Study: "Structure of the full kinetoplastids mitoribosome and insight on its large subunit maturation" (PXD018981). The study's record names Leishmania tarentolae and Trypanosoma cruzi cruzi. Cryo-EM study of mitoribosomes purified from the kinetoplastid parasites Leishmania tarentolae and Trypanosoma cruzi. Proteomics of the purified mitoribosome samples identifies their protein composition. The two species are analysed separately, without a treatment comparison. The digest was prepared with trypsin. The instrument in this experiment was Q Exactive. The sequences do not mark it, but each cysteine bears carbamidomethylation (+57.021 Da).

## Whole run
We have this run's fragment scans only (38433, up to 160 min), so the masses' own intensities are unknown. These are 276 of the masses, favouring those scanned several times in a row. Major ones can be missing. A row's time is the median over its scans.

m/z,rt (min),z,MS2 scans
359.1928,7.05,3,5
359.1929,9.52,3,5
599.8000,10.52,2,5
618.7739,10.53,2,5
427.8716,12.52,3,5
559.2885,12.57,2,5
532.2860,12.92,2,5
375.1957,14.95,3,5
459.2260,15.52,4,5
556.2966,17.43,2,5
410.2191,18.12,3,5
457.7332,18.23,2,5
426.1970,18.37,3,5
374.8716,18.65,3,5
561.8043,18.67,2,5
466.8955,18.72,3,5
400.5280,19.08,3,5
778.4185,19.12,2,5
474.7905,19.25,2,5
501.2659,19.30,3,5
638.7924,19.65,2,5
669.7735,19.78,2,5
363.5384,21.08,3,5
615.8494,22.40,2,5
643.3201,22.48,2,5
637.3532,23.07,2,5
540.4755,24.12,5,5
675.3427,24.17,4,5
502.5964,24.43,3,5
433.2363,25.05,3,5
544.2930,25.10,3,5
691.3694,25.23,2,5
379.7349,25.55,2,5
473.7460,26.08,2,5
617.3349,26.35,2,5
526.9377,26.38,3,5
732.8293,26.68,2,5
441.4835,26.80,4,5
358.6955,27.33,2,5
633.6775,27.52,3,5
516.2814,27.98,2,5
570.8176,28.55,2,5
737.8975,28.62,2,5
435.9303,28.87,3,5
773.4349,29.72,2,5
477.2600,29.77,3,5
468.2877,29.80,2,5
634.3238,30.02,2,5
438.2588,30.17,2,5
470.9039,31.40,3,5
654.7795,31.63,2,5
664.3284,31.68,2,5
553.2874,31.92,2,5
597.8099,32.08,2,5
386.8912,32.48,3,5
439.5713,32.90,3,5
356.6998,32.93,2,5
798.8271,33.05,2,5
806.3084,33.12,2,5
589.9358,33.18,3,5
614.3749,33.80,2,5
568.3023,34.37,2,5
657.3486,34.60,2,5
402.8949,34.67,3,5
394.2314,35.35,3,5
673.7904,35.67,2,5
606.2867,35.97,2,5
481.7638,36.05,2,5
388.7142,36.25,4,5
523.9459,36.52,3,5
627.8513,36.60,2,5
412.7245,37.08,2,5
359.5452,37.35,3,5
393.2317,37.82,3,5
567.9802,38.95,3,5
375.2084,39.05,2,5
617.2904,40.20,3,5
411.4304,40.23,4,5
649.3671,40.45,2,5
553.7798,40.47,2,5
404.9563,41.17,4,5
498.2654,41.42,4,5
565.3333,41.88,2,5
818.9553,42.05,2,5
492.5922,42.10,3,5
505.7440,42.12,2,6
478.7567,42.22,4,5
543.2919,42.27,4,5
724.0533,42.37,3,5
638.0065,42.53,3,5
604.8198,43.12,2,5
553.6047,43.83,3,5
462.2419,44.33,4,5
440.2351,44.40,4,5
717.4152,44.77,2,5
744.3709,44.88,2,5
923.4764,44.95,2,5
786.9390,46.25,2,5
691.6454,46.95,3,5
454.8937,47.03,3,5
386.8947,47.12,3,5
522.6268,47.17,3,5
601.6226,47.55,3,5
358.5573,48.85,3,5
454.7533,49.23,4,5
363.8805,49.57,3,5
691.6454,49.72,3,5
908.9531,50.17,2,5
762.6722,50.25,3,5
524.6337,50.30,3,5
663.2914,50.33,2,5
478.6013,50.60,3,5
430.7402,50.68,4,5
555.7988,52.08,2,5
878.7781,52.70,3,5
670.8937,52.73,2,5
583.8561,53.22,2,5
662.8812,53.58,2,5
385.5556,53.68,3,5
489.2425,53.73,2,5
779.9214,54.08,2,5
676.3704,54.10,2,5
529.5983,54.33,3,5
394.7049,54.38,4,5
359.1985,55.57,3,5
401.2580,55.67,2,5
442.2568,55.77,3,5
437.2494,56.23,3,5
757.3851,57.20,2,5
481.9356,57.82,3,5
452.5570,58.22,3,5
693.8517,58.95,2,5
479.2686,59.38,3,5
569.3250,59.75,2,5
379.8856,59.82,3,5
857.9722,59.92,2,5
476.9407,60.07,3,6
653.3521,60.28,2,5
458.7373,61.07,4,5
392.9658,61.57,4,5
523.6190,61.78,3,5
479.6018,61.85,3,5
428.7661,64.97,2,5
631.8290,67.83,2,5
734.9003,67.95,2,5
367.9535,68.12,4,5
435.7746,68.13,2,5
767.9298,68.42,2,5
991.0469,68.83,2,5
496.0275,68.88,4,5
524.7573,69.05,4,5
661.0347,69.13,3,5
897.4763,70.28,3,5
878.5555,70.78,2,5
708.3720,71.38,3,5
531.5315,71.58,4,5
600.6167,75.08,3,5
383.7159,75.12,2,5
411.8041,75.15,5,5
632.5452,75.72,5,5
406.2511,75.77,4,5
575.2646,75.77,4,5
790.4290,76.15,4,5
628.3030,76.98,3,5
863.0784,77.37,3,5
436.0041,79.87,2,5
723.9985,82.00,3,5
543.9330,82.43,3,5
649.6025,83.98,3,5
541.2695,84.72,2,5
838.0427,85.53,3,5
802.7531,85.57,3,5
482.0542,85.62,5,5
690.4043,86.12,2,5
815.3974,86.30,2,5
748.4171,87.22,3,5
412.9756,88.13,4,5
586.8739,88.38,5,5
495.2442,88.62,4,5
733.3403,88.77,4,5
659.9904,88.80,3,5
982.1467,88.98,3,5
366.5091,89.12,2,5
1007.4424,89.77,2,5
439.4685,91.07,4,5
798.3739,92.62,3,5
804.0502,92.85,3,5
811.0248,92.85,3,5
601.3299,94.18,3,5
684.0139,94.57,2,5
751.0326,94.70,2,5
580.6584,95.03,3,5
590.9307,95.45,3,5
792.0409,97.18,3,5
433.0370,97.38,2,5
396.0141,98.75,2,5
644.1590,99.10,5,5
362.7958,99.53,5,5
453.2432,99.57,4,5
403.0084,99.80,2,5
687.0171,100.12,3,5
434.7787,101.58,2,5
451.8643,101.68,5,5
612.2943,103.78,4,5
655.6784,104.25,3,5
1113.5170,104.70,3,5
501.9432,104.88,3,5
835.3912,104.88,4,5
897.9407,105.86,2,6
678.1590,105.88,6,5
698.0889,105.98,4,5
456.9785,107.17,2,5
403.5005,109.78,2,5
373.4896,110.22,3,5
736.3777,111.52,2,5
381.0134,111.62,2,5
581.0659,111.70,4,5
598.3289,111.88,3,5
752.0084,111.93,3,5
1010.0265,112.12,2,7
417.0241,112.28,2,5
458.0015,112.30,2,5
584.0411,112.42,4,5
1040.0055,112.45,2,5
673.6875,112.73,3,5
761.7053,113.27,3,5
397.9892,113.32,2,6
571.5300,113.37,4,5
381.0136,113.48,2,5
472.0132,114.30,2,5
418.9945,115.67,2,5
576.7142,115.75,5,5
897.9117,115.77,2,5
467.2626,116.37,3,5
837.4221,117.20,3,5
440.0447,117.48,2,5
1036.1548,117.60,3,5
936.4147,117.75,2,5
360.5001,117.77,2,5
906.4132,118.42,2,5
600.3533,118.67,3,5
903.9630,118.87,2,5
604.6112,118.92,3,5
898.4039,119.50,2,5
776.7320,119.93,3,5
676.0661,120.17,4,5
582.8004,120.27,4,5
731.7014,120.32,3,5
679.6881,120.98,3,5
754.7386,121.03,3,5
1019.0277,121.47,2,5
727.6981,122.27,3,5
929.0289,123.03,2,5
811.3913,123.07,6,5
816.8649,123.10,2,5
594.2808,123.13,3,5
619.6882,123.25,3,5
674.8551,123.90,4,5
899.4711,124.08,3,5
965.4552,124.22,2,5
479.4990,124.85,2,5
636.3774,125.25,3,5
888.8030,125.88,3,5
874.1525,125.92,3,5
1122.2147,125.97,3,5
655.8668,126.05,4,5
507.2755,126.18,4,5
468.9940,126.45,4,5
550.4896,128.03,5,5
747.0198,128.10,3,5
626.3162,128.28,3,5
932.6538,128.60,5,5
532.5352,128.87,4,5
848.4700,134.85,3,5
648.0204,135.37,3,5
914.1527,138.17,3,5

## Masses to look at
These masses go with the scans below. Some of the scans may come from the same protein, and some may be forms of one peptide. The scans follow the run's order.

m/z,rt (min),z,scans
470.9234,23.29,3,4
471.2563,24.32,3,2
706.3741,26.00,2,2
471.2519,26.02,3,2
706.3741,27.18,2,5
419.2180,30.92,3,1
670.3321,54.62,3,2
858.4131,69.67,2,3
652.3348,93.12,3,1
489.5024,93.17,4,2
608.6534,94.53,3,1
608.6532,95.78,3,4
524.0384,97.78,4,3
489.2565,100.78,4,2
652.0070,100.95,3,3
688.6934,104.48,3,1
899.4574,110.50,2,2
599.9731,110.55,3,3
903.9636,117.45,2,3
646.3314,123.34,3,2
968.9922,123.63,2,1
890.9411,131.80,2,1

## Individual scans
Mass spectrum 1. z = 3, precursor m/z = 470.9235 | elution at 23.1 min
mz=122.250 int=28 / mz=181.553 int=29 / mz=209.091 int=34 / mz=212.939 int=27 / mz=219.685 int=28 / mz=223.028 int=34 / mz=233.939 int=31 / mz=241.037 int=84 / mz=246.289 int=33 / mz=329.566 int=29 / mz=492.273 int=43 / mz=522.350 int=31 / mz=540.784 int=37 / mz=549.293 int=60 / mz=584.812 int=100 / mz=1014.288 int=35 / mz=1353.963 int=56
Identified fragments:
m/z 492.273: y9++
m/z 549.293: y10++
m/z 584.812: y11++
m/z 540.784: b11++
Sequence: NKANGGEALPQRR [strong]

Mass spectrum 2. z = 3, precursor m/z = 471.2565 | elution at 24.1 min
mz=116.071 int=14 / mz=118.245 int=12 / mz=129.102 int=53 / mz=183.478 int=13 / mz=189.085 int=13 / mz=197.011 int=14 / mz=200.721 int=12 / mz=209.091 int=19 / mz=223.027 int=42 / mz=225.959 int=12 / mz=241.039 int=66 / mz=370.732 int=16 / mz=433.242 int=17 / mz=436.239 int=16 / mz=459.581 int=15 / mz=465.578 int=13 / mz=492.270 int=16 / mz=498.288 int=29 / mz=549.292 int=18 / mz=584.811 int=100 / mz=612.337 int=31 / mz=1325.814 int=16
Identified fragments:
m/z 370.732: y6++
m/z 492.270: y9++
m/z 549.292: y10++
m/z 584.811: y11++
Sequence: NKANGGEALPQRR via the M+1 peak [strong]

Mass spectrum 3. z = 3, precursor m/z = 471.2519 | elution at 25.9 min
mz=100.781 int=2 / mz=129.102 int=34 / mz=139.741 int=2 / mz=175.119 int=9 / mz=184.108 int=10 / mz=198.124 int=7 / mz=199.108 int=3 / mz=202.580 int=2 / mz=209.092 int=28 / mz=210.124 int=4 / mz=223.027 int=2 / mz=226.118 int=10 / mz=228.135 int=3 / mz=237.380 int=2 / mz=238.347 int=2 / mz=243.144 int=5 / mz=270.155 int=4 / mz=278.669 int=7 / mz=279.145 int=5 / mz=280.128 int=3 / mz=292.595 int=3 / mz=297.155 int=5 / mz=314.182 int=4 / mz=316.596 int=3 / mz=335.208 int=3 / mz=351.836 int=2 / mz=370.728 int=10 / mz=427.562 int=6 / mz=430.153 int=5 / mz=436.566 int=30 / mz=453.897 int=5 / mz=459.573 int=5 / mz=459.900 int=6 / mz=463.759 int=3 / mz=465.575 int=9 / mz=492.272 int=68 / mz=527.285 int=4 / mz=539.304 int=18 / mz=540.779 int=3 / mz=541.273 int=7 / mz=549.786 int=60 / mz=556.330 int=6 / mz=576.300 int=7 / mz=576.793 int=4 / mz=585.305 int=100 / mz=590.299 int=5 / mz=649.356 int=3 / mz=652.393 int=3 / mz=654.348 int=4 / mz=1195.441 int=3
Against scan 1, the neutral mass is about 0.99 Da heavier. Recurring here: that scan's y9++. Shifted by that mass, divided by the ion's charge: scan 1's b11++ to 541.273, y10++ to 549.786, y11++ to 585.305.
Identified fragments:
m/z 175.119: y1
m/z 556.330: y4
m/z 278.669: y4++
m/z 335.208: y5++
m/z 370.728: y6++
m/z 463.759: y8++
m/z 492.272: y9++
m/z 549.786: y10++
m/z 585.305: y11++
m/z 649.356: y12++
m/z 243.144: b2
m/z 314.182: b3
m/z 541.273: b11++
m/z 539.304: y4-NH3
m/z 270.155: y4-NH3++
m/z 652.393: y5-NH3
m/z 540.779: y10-H2O++
m/z 576.300: y11-H2O++
m/z 576.793: y11-NH3++
m/z 226.118: b2-NH3
m/z 297.155: b3-NH3
m/z 465.575: p-NH3+++
Sequence: NKAN(deam)GGEALPQRR [very strong]

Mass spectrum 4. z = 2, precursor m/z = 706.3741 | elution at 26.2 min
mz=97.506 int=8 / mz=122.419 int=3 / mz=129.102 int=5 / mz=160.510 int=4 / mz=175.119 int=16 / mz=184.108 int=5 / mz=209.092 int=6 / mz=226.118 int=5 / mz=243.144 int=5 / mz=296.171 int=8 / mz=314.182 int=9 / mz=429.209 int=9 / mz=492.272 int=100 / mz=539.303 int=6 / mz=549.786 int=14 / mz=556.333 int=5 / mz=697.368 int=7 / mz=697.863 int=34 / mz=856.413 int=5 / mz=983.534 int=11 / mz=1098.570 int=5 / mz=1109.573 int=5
Same neutral mass as scan 3, in a different charge state and at about the same time. The peaks in common include that scan's b2, b3, y1, y4, y9++ and y10++.
Identified fragments:
m/z 175.119: y1
m/z 556.333: y4
m/z 983.534: y9
m/z 492.272: y9++
m/z 1098.570: y10
m/z 549.786: y10++
m/z 243.144: b2
m/z 314.182: b3
m/z 429.209: b4
m/z 856.413: b9
m/z 539.303: y4-NH3
m/z 226.118: b2-NH3
m/z 296.171: b3-H2O
m/z 697.368: p-H2O++
m/z 697.863: p-NH3++
Sequence: NKAN(deam)GGEALPQRR [strong]

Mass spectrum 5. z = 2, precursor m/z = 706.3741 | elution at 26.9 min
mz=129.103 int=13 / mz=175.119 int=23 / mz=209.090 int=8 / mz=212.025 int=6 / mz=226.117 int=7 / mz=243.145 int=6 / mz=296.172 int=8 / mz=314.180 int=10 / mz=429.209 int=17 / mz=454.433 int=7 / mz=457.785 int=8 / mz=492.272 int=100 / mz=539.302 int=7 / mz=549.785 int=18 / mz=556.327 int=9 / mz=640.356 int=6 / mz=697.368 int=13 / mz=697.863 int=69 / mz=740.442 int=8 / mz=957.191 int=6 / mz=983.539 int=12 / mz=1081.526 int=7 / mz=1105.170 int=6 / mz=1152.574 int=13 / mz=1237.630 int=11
Same precursor as scan 4. The peaks in common include that scan's b2, b3, b4, y1, y4, y9, y9++ and y10++.
Identified fragments:
m/z 175.119: y1
m/z 556.327: y4
m/z 983.539: y9
m/z 492.272: y9++
m/z 549.785: y10++
m/z 243.145: b2
m/z 314.180: b3
m/z 429.209: b4
m/z 1081.526: b11
m/z 1237.630: b12
m/z 539.302: y4-NH3
m/z 1152.574: y11-NH3
m/z 226.117: b2-NH3
m/z 296.172: b3-H2O
m/z 697.368: p-H2O++
m/z 697.863: p-NH3++
Sequence: NKAN(deam)GGEALPQRR [very strong]

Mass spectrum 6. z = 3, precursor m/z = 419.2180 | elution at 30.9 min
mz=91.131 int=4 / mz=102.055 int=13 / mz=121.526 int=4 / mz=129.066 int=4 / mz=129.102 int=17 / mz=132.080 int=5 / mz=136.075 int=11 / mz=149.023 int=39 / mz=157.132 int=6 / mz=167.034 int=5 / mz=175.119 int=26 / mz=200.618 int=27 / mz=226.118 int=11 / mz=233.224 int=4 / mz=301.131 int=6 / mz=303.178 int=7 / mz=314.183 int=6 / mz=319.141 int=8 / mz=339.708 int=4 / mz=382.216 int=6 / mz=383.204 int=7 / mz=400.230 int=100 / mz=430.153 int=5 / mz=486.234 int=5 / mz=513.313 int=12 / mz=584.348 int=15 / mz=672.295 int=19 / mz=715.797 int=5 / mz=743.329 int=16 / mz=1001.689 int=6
Compared with scan 4, the neutral mass is about 156.10 Da lighter. Recurring here: that scan's b3 and y1. Shifted by that mass: scan 4's y4 to 400.230 (y3 here).
Identified fragments:
m/z 175.119: y1
m/z 303.178: y2
m/z 400.230: y3
m/z 200.618: y3++
m/z 513.313: y4
m/z 584.348: y5
m/z 314.183: b3
m/z 486.234: b5
m/z 672.295: b7
m/z 743.329: b8
m/z 382.216: y3-H2O
m/z 383.204: y3-NH3
m/z 226.118: b2-NH3
m/z 102.055: Imm-E
Sequence: NKAN(deam)GGEALPQR [strong]

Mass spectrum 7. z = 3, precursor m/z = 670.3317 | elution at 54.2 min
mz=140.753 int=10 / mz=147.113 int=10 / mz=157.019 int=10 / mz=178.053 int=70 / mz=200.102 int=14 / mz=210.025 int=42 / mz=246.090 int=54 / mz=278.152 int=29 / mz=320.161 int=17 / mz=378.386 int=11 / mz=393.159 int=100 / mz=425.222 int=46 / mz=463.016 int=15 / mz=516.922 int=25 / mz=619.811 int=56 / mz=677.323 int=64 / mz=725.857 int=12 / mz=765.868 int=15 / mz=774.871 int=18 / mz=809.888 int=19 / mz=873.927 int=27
Identified fragments:
m/z 619.811: y11++
m/z 677.323: y12++
m/z 725.857: y13++
m/z 809.888: y15++
m/z 873.927: y17++
m/z 320.161: b3
m/z 765.868: y14-NH3++
m/z 200.102: int GAA
Sequence: VYGAAPPN(deam)GTGQMQPARHR [strong]

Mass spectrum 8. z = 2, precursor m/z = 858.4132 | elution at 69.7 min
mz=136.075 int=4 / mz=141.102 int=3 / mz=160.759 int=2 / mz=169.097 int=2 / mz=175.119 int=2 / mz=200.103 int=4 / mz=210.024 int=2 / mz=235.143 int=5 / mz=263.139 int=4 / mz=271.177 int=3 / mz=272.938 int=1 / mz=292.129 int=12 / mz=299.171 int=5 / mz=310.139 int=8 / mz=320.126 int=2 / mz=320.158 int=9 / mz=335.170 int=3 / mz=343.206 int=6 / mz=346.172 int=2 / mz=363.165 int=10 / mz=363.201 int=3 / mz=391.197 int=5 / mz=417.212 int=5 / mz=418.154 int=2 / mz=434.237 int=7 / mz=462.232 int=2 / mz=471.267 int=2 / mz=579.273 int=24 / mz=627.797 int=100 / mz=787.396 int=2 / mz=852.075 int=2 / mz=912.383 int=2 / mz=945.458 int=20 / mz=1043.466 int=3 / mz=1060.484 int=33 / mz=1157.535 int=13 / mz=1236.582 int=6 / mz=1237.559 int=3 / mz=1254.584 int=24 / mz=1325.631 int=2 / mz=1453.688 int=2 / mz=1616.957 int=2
Identified fragments:
m/z 175.119: y1
m/z 343.206: y3
m/z 471.267: y4
m/z 787.396: y7
m/z 945.458: y9
m/z 1060.484: y10
m/z 1157.535: y11
m/z 579.273: y11++
m/z 1254.584: y12
m/z 627.797: y12++
m/z 1325.631: y13
m/z 1453.688: y15
m/z 263.139: b2
m/z 320.158: b3
m/z 391.197: b4
m/z 462.232: b5
m/z 1043.466: y10-NH3
m/z 1236.582: y12-H2O
m/z 1237.559: y12-NH3
m/z 235.143: a2
m/z 363.201: a4
m/z 434.237: a5
m/z 141.102: int AP-CO
m/z 169.097: int AP
m/z 200.103: int GAA
m/z 292.129: int YGA
m/z 310.139: int PPN(deam)
m/z 363.165: int YGAA
m/z 136.075: Imm-Y
Sequence: VYGAAPPN(deam)GTGQMQPAR [very strong]

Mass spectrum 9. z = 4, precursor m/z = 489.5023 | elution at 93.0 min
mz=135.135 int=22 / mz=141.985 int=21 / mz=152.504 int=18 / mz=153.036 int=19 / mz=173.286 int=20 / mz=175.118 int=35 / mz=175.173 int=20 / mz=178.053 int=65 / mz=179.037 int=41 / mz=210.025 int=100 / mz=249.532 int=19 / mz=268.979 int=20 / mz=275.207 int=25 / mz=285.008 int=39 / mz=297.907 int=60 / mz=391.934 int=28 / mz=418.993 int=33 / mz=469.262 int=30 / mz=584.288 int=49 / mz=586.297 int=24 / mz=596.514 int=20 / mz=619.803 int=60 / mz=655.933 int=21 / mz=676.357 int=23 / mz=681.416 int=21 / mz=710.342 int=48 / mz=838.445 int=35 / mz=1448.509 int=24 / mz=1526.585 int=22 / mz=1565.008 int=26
Identified fragments:
m/z 175.118: y1
m/z 710.342: y5
m/z 838.445: y6
m/z 469.262: y7++
m/z 584.288: y9++
m/z 619.803: y10++
m/z 676.357: y11++
m/z 586.297: b6-H2O
Sequence: QGSLFAIAN(deam)DVKYDEKR [strong]

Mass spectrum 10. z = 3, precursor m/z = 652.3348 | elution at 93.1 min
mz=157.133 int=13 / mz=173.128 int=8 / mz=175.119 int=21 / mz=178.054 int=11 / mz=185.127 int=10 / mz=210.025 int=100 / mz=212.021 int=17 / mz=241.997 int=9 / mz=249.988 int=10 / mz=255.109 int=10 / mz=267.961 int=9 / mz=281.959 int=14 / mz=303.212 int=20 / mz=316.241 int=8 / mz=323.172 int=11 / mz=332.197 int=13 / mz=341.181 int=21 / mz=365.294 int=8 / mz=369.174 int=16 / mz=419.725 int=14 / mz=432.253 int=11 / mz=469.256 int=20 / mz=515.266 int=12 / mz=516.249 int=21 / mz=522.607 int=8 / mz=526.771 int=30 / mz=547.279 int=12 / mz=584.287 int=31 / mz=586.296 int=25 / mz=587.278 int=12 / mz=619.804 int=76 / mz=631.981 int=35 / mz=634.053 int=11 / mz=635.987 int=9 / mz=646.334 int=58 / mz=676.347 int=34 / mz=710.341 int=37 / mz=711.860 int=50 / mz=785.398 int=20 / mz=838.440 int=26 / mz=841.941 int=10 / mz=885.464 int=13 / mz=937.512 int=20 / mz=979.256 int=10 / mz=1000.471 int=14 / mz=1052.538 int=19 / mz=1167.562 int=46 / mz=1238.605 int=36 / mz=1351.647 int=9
The same neutral mass as scan 9, in a different charge state and at about the same time. Recurring here: scan 9's y1, y5, y6, y7++, y9++, y10++ and y11++.
Identified fragments:
m/z 175.119: y1
m/z 303.212: y2
m/z 432.253: y3
m/z 547.279: y4
m/z 710.341: y5
m/z 838.440: y6
m/z 419.725: y6++
m/z 937.512: y7
m/z 469.256: y7++
m/z 1052.538: y8
m/z 526.771: y8++
m/z 1167.562: y9
m/z 584.287: y9++
m/z 1238.605: y10
m/z 619.804: y10++
m/z 676.347: y11++
m/z 711.860: y12++
m/z 785.398: y13++
m/z 841.941: y14++
m/z 885.464: y15++
m/z 255.109: b3-H2O
m/z 369.174: b4-NH3
m/z 515.266: b5-H2O
m/z 516.249: b5-NH3
m/z 586.296: b6-H2O
m/z 587.278: b6-NH3
m/z 1000.471: b10-H2O
m/z 646.334: p-H2O+++
m/z 157.133: int AI-CO
m/z 185.127: int AI
m/z 332.197: int LFA
Sequence: QGSLFAIAN(deam)DVKYDEKR [very strong]

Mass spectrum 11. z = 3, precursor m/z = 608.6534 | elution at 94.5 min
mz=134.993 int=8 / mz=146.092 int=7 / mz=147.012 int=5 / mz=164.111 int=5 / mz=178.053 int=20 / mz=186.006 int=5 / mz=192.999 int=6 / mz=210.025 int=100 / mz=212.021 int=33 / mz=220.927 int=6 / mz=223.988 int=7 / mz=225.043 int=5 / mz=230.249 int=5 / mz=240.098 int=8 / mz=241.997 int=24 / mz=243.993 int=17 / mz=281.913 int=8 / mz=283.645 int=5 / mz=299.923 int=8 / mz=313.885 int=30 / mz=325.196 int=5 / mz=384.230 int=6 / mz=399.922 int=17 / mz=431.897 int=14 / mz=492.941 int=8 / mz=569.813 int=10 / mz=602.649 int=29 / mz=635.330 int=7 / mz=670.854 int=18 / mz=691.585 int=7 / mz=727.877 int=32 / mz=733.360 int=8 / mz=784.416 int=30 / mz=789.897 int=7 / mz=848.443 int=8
Identified fragments:
m/z 384.230: y6++
m/z 569.813: y9++
m/z 635.330: y10++
m/z 670.854: y11++
m/z 727.877: y12++
m/z 784.416: y13++
m/z 848.443: y14++
m/z 240.098: b2-NH3
m/z 602.649: p-H2O+++
Sequence: QQLNAMLEEERLPPR [very strong]

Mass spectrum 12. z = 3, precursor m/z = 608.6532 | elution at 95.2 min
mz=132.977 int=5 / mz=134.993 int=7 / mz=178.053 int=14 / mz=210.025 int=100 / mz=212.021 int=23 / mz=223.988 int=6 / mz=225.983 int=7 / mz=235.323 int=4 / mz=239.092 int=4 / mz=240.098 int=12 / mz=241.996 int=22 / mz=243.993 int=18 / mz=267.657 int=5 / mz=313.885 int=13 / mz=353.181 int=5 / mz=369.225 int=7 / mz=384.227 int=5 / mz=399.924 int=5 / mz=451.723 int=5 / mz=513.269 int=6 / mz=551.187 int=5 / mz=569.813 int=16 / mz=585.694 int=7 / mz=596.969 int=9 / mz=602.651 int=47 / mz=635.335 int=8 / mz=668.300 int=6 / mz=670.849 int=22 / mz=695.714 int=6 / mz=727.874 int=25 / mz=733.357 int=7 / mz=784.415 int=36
Same precursor as scan 11. The peaks in common include that scan's y6++, y9++, y10++, y11++, y12++ and y13++.
Identified fragments:
m/z 369.225: y3
m/z 384.227: y6++
m/z 513.269: y8++
m/z 569.813: y9++
m/z 635.335: y10++
m/z 670.849: y11++
m/z 727.874: y12++
m/z 784.415: y13++
m/z 240.098: b2-NH3
m/z 353.181: b3-NH3
m/z 602.651: p-H2O+++
Sequence: QQLNAMLEEERLPPR [very strong]

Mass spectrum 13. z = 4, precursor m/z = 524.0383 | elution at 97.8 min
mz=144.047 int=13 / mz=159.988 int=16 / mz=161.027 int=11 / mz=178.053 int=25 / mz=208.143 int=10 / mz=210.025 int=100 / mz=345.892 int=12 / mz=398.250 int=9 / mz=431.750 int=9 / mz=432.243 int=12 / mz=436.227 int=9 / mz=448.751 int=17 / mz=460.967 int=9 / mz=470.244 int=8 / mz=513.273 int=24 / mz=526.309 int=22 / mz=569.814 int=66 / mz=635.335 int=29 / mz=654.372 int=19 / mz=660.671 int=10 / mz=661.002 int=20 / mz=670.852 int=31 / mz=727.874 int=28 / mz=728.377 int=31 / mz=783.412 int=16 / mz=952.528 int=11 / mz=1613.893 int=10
Compared with scan 11, the neutral mass is about 269.19 Da heavier. Shared peaks include that scan's y9++, y10++, y11++ and y12++.
Identified fragments:
m/z 448.751: y7++
m/z 513.273: y8++
m/z 569.814: y9++
m/z 635.335: y10++
m/z 670.852: y11++
m/z 727.874: y12++
m/z 398.250: b3
m/z 526.309: b4
m/z 728.377: y12++ isotope
Sequence: LRQQLNAMLEEERLPPR [very strong]

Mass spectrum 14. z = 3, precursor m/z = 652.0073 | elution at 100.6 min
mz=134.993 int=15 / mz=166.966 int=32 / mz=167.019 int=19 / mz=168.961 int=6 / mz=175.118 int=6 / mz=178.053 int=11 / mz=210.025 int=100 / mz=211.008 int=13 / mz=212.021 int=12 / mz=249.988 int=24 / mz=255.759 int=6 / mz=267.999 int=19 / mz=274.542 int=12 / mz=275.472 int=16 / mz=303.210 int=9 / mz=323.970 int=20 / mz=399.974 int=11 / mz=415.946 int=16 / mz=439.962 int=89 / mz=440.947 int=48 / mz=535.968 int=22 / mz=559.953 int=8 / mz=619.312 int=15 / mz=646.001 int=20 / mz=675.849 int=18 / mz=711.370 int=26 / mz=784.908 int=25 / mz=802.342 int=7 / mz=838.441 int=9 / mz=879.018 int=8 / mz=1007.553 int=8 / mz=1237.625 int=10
Compared with scan 9, this peptide measures about 0.98 Da lighter. Recurring here: scan 9's y1 and y6. Moved by the same mass, divided by the ion's charge: scan 9's y10++ to 619.312.
Identified fragments:
m/z 175.118: y1
m/z 303.210: y2
m/z 838.441: y6
m/z 1237.625: y10
m/z 619.312: y10++
m/z 675.849: y11++
m/z 711.370: y12++
m/z 784.908: y13++
m/z 646.001: p-H2O+++
Sequence: QGSLFAIANDVKYDEKR [strong]

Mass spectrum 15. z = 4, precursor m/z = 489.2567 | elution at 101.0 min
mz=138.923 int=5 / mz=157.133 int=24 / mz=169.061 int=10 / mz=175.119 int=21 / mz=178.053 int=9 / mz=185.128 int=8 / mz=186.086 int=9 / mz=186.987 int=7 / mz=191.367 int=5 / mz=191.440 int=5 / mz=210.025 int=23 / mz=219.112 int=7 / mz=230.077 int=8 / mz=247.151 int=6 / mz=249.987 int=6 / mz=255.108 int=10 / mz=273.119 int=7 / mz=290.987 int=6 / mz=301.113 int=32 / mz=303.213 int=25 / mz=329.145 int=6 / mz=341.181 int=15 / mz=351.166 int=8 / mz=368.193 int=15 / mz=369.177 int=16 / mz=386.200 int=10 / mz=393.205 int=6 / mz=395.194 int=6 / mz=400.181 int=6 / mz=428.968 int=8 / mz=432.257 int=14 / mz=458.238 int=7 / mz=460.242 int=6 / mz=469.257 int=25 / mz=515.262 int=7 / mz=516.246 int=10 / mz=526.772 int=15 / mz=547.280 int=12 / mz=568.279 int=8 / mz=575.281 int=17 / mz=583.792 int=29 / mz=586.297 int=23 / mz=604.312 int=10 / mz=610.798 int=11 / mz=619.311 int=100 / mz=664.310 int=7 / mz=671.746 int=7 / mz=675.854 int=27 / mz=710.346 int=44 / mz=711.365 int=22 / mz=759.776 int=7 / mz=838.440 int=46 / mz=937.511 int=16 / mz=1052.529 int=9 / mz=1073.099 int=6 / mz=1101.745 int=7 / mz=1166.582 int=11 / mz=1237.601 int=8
Same neutral mass as scan 14, at another charge and at about the same time. Shared peaks include scan 14's y1, y2, y6, y10, y10++, y11++ and y12++.
Identified fragments:
m/z 175.119: y1
m/z 303.213: y2
m/z 432.257: y3
m/z 547.280: y4
m/z 710.346: y5
m/z 838.440: y6
m/z 937.511: y7
m/z 469.257: y7++
m/z 1052.529: y8
m/z 526.772: y8++
m/z 1166.582: y9
m/z 583.792: y9++
m/z 1237.601: y10
m/z 619.311: y10++
m/z 675.854: y11++
m/z 711.365: y12++
m/z 186.086: b2
m/z 273.119: b3
m/z 386.200: b4
m/z 604.312: b6
m/z 575.281: y9-NH3++
m/z 610.798: y10-NH3++
m/z 169.061: b2-NH3
m/z 255.108: b3-H2O
m/z 368.193: b4-H2O
m/z 369.177: b4-NH3
m/z 515.262: b5-H2O
m/z 516.246: b5-NH3
m/z 586.297: b6-H2O
m/z 157.133: int AI-CO
m/z 185.128: int AI
m/z 219.112: int FA
m/z 230.077: int ND
m/z 301.113: int AND
m/z 329.145: int NDV
m/z 400.181: int ANDV
Sequence: QGSLFAIANDVKYDEKR [very strong]

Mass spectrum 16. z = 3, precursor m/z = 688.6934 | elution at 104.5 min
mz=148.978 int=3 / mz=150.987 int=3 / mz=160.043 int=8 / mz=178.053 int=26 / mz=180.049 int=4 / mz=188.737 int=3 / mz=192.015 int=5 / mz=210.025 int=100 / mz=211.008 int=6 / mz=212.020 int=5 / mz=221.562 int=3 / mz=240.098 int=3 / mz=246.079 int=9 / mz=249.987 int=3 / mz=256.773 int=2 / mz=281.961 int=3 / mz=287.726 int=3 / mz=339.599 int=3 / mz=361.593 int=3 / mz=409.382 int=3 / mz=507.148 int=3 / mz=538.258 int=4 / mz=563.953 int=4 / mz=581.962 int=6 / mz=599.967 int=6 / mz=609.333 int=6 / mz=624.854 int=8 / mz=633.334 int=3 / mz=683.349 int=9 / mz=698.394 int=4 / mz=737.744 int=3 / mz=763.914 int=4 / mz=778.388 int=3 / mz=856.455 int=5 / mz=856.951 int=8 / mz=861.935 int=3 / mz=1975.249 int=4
Identified fragments:
m/z 698.394: y11++
m/z 763.914: y12++
m/z 856.455: y14++
m/z 240.098: b2
m/z 633.334: y10-NH3++
m/z 856.951: y14++ isotope
Sequence: (pyro)-QQLNAMLEEERLPPRTR [strong]

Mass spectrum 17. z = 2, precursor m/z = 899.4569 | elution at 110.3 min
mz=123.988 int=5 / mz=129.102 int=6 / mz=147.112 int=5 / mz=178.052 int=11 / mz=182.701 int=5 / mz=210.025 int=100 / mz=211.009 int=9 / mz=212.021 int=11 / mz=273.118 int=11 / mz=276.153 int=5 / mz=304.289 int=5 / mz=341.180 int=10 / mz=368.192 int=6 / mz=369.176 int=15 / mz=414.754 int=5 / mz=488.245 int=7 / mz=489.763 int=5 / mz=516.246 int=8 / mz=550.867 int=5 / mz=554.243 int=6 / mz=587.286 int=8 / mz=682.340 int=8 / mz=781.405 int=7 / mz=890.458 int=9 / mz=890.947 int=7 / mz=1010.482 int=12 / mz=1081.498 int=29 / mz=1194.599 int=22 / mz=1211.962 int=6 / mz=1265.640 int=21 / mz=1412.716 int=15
Relative to scan 15, this peptide measures about 156.10 Da lighter. Recurring here: scan 15's b3. Shifted by that mass: that scan's y2 to 147.112 (y1 here), y3 to 276.153 (y2 here), y5 to 554.243 (y4 here), y6 to 682.340 (y5 here), y7 to 781.405 (y6 here).
Identified fragments:
m/z 147.112: y1
m/z 276.153: y2
m/z 554.243: y4
m/z 682.340: y5
m/z 781.405: y6
m/z 1010.482: y8
m/z 1081.498: y9
m/z 1194.599: y10
m/z 1265.640: y11
m/z 1412.716: y12
m/z 273.118: b3
m/z 129.102: y1-H2O
m/z 368.192: b4-H2O
m/z 369.176: b4-NH3
m/z 516.246: b5-NH3
m/z 587.286: b6-NH3
m/z 890.458: p-H2O++
m/z 890.947: p-NH3++
Sequence: QGSLFAIANDVKYDEK [very strong]

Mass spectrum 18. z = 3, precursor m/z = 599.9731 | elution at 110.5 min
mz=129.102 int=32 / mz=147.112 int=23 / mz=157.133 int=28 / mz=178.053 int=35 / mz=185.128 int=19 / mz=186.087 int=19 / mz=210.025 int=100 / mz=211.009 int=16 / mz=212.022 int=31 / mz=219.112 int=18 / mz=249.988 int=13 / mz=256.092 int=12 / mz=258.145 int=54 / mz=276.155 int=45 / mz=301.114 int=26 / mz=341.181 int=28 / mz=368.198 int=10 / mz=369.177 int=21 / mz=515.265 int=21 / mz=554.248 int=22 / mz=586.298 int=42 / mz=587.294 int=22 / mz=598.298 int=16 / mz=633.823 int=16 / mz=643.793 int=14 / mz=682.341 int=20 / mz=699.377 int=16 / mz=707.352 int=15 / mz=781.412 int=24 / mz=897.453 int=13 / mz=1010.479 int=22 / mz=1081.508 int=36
Same neutral mass as scan 17, in a different charge state and at about the same time. Shared peaks include scan 17's y1, y2, y4, y5, y6, y8 and y9.
Identified fragments:
m/z 147.112: y1
m/z 276.155: y2
m/z 554.248: y4
m/z 682.341: y5
m/z 781.412: y6
m/z 1010.479: y8
m/z 1081.508: y9
m/z 186.087: b2
m/z 129.102: y1-H2O
m/z 258.145: y2-H2O
m/z 256.092: b3-NH3
m/z 368.198: b4-H2O
m/z 369.177: b4-NH3
m/z 515.265: b5-H2O
m/z 586.298: b6-H2O
m/z 699.377: b7-H2O
m/z 157.133: int AI-CO
m/z 185.128: int AI
m/z 219.112: int FA
m/z 301.114: int AND
Sequence: QGSLFAIANDVKYDEK [very strong]

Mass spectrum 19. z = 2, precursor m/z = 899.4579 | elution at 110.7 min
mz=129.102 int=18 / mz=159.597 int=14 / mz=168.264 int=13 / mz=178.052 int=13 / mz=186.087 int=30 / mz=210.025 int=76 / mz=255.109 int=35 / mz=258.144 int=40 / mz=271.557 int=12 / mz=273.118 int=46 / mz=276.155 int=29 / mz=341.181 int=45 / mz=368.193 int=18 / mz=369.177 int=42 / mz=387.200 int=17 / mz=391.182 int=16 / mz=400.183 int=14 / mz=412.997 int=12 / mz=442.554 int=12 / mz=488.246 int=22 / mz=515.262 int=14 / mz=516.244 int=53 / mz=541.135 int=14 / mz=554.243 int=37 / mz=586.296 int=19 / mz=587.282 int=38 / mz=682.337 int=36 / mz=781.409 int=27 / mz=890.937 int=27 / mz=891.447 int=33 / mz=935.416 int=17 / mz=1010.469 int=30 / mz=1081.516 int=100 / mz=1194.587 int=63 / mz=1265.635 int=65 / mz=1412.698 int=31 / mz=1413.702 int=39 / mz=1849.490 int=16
The same precursor as scan 17 and at about the same time. The peaks in common include that scan's y4, y5, y6, y8, y9, y10, y11 and y12.
Identified fragments:
m/z 276.155: y2
m/z 391.182: y3
m/z 554.243: y4
m/z 682.337: y5
m/z 781.409: y6
m/z 1010.469: y8
m/z 1081.516: y9
m/z 1194.587: y10
m/z 1265.635: y11
m/z 1412.698: y12
m/z 186.087: b2
m/z 273.118: b3
m/z 129.102: y1-H2O
m/z 258.144: y2-H2O
m/z 255.109: b3-H2O
m/z 368.193: b4-H2O
m/z 369.177: b4-NH3
m/z 515.262: b5-H2O
m/z 516.244: b5-NH3
m/z 586.296: b6-H2O
m/z 587.282: b6-NH3
m/z 890.937: p-NH3++
m/z 400.183: int ANDV
m/z 1413.702: y12 isotope
Sequence: QGSLFAIANDVKYDEK [very strong]

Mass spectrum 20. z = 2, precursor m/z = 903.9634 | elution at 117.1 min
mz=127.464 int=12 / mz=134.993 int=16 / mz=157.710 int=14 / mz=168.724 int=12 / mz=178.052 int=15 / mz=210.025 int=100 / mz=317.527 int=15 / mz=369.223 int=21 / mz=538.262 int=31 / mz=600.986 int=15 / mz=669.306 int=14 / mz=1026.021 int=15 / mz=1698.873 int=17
Identified fragments:
m/z 369.223: y3
m/z 538.262: b5
m/z 669.306: b6
Sequence: (pyro)-QQLNAMLEEERLPPR [weak]

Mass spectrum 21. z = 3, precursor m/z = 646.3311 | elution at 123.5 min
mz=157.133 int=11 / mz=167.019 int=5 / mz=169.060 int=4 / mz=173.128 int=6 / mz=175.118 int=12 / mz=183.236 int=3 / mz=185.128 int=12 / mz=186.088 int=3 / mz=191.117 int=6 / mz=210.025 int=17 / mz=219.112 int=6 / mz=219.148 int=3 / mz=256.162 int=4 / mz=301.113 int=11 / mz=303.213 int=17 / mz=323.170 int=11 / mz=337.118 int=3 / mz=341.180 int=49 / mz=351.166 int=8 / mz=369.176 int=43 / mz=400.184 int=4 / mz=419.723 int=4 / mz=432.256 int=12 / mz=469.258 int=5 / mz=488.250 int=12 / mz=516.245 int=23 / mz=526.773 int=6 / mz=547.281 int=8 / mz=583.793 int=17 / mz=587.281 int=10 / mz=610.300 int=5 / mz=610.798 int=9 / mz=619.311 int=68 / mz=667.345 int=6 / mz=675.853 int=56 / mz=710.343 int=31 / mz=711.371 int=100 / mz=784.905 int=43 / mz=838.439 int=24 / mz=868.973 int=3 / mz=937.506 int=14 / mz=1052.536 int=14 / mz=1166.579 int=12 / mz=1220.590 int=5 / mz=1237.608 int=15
Compared with scan 15, this peptide measures about 17.03 Da lighter. The peaks in common include that scan's y8, y8++, y9, y9++, y10, y10++, y11++ and y12++. Moved by the same mass: that scan's b2 to 169.060, b4 to 369.176, b6 to 587.281.
Identified fragments:
m/z 175.118: y1
m/z 303.213: y2
m/z 432.256: y3
m/z 547.281: y4
m/z 710.343: y5
m/z 838.439: y6
m/z 419.723: y6++
m/z 937.506: y7
m/z 469.258: y7++
m/z 1052.536: y8
m/z 526.773: y8++
m/z 1166.579: y9
m/z 583.793: y9++
m/z 1237.608: y10
m/z 619.311: y10++
m/z 675.853: y11++
m/z 711.371: y12++
m/z 784.905: y13++
m/z 169.060: b2
m/z 369.176: b4
m/z 516.245: b5
m/z 587.281: b6
m/z 1220.590: y10-NH3
m/z 610.300: y10-H2O++
m/z 610.798: y10-NH3++
m/z 667.345: y11-NH3++
m/z 351.166: b4-H2O
m/z 341.180: a4
m/z 488.250: a5
m/z 157.133: int AI-CO
m/z 185.128: int AI
m/z 186.088: int AN
m/z 191.117: int FA-CO
m/z 219.112: int FA
m/z 301.113: int AND
m/z 400.184: int ANDV
Sequence: (pyro)-QGSLFAIANDVKYDEKR [very strong]

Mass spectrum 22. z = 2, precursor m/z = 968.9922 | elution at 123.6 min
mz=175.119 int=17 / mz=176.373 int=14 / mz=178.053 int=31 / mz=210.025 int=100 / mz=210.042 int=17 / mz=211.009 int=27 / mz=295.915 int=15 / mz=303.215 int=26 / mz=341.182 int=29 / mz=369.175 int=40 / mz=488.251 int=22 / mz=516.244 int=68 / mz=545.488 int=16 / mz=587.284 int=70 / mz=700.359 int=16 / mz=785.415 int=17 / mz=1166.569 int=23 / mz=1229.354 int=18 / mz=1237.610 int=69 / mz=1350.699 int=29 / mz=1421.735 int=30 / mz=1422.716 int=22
The same neutral mass as scan 21, in a different charge state and at about the same time. The peaks in common include scan 21's b4, b5, b6, y1, y2, y9 and y10.
Identified fragments:
m/z 175.119: y1
m/z 303.215: y2
m/z 1166.569: y9
m/z 1237.610: y10
m/z 1350.699: y11
m/z 1421.735: y12
m/z 369.175: b4
m/z 516.244: b5
m/z 587.284: b6
m/z 700.359: b7
m/z 341.182: a4
m/z 488.251: a5
Sequence: (pyro)-QGSLFAIANDVKYDEKR [strong]

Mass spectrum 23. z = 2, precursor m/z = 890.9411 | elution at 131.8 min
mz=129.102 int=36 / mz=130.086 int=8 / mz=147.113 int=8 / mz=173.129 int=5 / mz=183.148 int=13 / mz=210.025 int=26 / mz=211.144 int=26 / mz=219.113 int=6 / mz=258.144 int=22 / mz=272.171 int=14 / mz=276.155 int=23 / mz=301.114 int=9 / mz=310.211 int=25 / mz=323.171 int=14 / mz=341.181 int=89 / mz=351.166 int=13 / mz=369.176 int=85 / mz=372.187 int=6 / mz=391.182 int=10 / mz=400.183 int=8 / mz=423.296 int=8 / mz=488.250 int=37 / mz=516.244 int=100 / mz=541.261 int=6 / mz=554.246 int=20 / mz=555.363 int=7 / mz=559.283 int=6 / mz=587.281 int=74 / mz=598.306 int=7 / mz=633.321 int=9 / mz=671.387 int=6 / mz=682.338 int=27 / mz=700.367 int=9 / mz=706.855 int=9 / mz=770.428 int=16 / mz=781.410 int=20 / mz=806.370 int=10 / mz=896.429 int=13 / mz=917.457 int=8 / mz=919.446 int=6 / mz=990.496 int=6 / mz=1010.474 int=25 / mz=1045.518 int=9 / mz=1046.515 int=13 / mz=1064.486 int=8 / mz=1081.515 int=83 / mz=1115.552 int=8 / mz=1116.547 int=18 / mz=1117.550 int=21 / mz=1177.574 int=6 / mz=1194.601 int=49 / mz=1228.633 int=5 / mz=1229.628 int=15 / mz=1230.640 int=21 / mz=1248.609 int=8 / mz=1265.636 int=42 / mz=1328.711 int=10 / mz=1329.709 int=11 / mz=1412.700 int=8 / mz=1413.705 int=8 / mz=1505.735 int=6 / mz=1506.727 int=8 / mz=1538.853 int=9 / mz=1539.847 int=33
Compared with scan 18, the neutral mass is about 17.03 Da lighter. Recurring here: that scan's y1, y2, y4, y5, y6, y8 and y9.
Identified fragments:
m/z 147.113: y1
m/z 276.155: y2
m/z 391.182: y3
m/z 554.246: y4
m/z 682.338: y5
m/z 781.410: y6
m/z 896.429: y7
m/z 1010.474: y8
m/z 1081.515: y9
m/z 541.261: y9++
m/z 1194.601: y10
m/z 1265.636: y11
m/z 633.321: y11++
m/z 1412.700: y12
m/z 706.855: y12++
m/z 369.176: b4
m/z 516.244: b5
m/z 587.281: b6
m/z 700.367: b7
m/z 1505.735: b14
m/z 129.102: y1-H2O
m/z 130.086: y1-NH3
m/z 258.144: y2-H2O
m/z 1064.486: y9-NH3
m/z 1177.574: y10-NH3
m/z 1248.609: y11-NH3
m/z 351.166: b4-H2O
m/z 341.181: a4
m/z 488.250: a5
m/z 559.283: a6
m/z 219.113: int FA
m/z 301.114: int AND
m/z 400.183: int ANDV
m/z 1413.705: y12 isotope
m/z 1506.727: b14 isotope
Sequence: (pyro)-QGSLFAIANDVKYDEK [very strong]

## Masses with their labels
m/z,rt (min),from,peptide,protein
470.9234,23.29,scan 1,NKANGGEALPQRR,30S ribosomal protein S8 (A0A2V2XTC2)
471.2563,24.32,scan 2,NKANGGEALPQRR via the M+1 peak,30S ribosomal protein S8 (A0A2V2XTC2)
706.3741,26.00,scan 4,NKAN(deam)GGEALPQRR,30S ribosomal protein S8 (A0A2V2XTC2)
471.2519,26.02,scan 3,NKAN(deam)GGEALPQRR,30S ribosomal protein S8 (A0A2V2XTC2)
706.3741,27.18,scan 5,NKAN(deam)GGEALPQRR,30S ribosomal protein S8 (A0A2V2XTC2)
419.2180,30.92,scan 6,NKAN(deam)GGEALPQR,30S ribosomal protein S8 (A0A2V2XTC2)
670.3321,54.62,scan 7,VYGAAPPN(deam)GTGQMQPARHR,30S ribosomal protein S8 (A0A2V2XTC2)
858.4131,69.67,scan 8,VYGAAPPN(deam)GTGQMQPAR,30S ribosomal protein S8 (A0A2V2XTC2)
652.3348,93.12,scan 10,QGSLFAIAN(deam)DVKYDEKR,30S ribosomal protein S8 (A0A2V2XTC2)
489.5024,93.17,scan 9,QGSLFAIAN(deam)DVKYDEKR,30S ribosomal protein S8 (A0A2V2XTC2)
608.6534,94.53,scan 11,QQLNAMLEEERLPPR,30S ribosomal protein S8 (A0A2V2XTC2)
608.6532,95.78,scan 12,QQLNAMLEEERLPPR,30S ribosomal protein S8 (A0A2V2XTC2)
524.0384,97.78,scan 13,LRQQLNAMLEEERLPPR,30S ribosomal protein S8 (A0A2V2XTC2)
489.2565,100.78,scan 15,QGSLFAIANDVKYDEKR,30S ribosomal protein S8 (A0A2V2XTC2)
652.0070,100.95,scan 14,QGSLFAIANDVKYDEKR,30S ribosomal protein S8 (A0A2V2XTC2)
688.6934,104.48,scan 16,(pyro)-QQLNAMLEEERLPPRTR,30S ribosomal protein S8 (A0A2V2XTC2)
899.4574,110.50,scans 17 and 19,QGSLFAIANDVKYDEK,30S ribosomal protein S8 (A0A2V2XTC2)
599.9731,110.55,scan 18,QGSLFAIANDVKYDEK,30S ribosomal protein S8 (A0A2V2XTC2)
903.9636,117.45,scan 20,(pyro)-QQLNAMLEEERLPPR (uncertain),"30S ribosomal protein S8 (A0A2V2XTC2), if the peptide is right"
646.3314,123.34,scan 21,(pyro)-QGSLFAIANDVKYDEKR,30S ribosomal protein S8 (A0A2V2XTC2)
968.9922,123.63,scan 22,(pyro)-QGSLFAIANDVKYDEKR,30S ribosomal protein S8 (A0A2V2XTC2)
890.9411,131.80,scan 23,(pyro)-QGSLFAIANDVKYDEK,30S ribosomal protein S8 (A0A2V2XTC2)

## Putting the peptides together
- Scans 1, 2, 3, 4, 5, 6, 7, 8, 9, 10, 11, 12, 13, 14, 15, 16, 17, 18, 19, 21, 22 and 23: 9 peptides of 30S ribosomal protein S8 (C3747_2g599, A0A2V2XTC2, Trypanosoma cruzi). These scans cover residues 12-30, 39-74 and 78-90 of its 285 residues. Scan 20 may belong here too.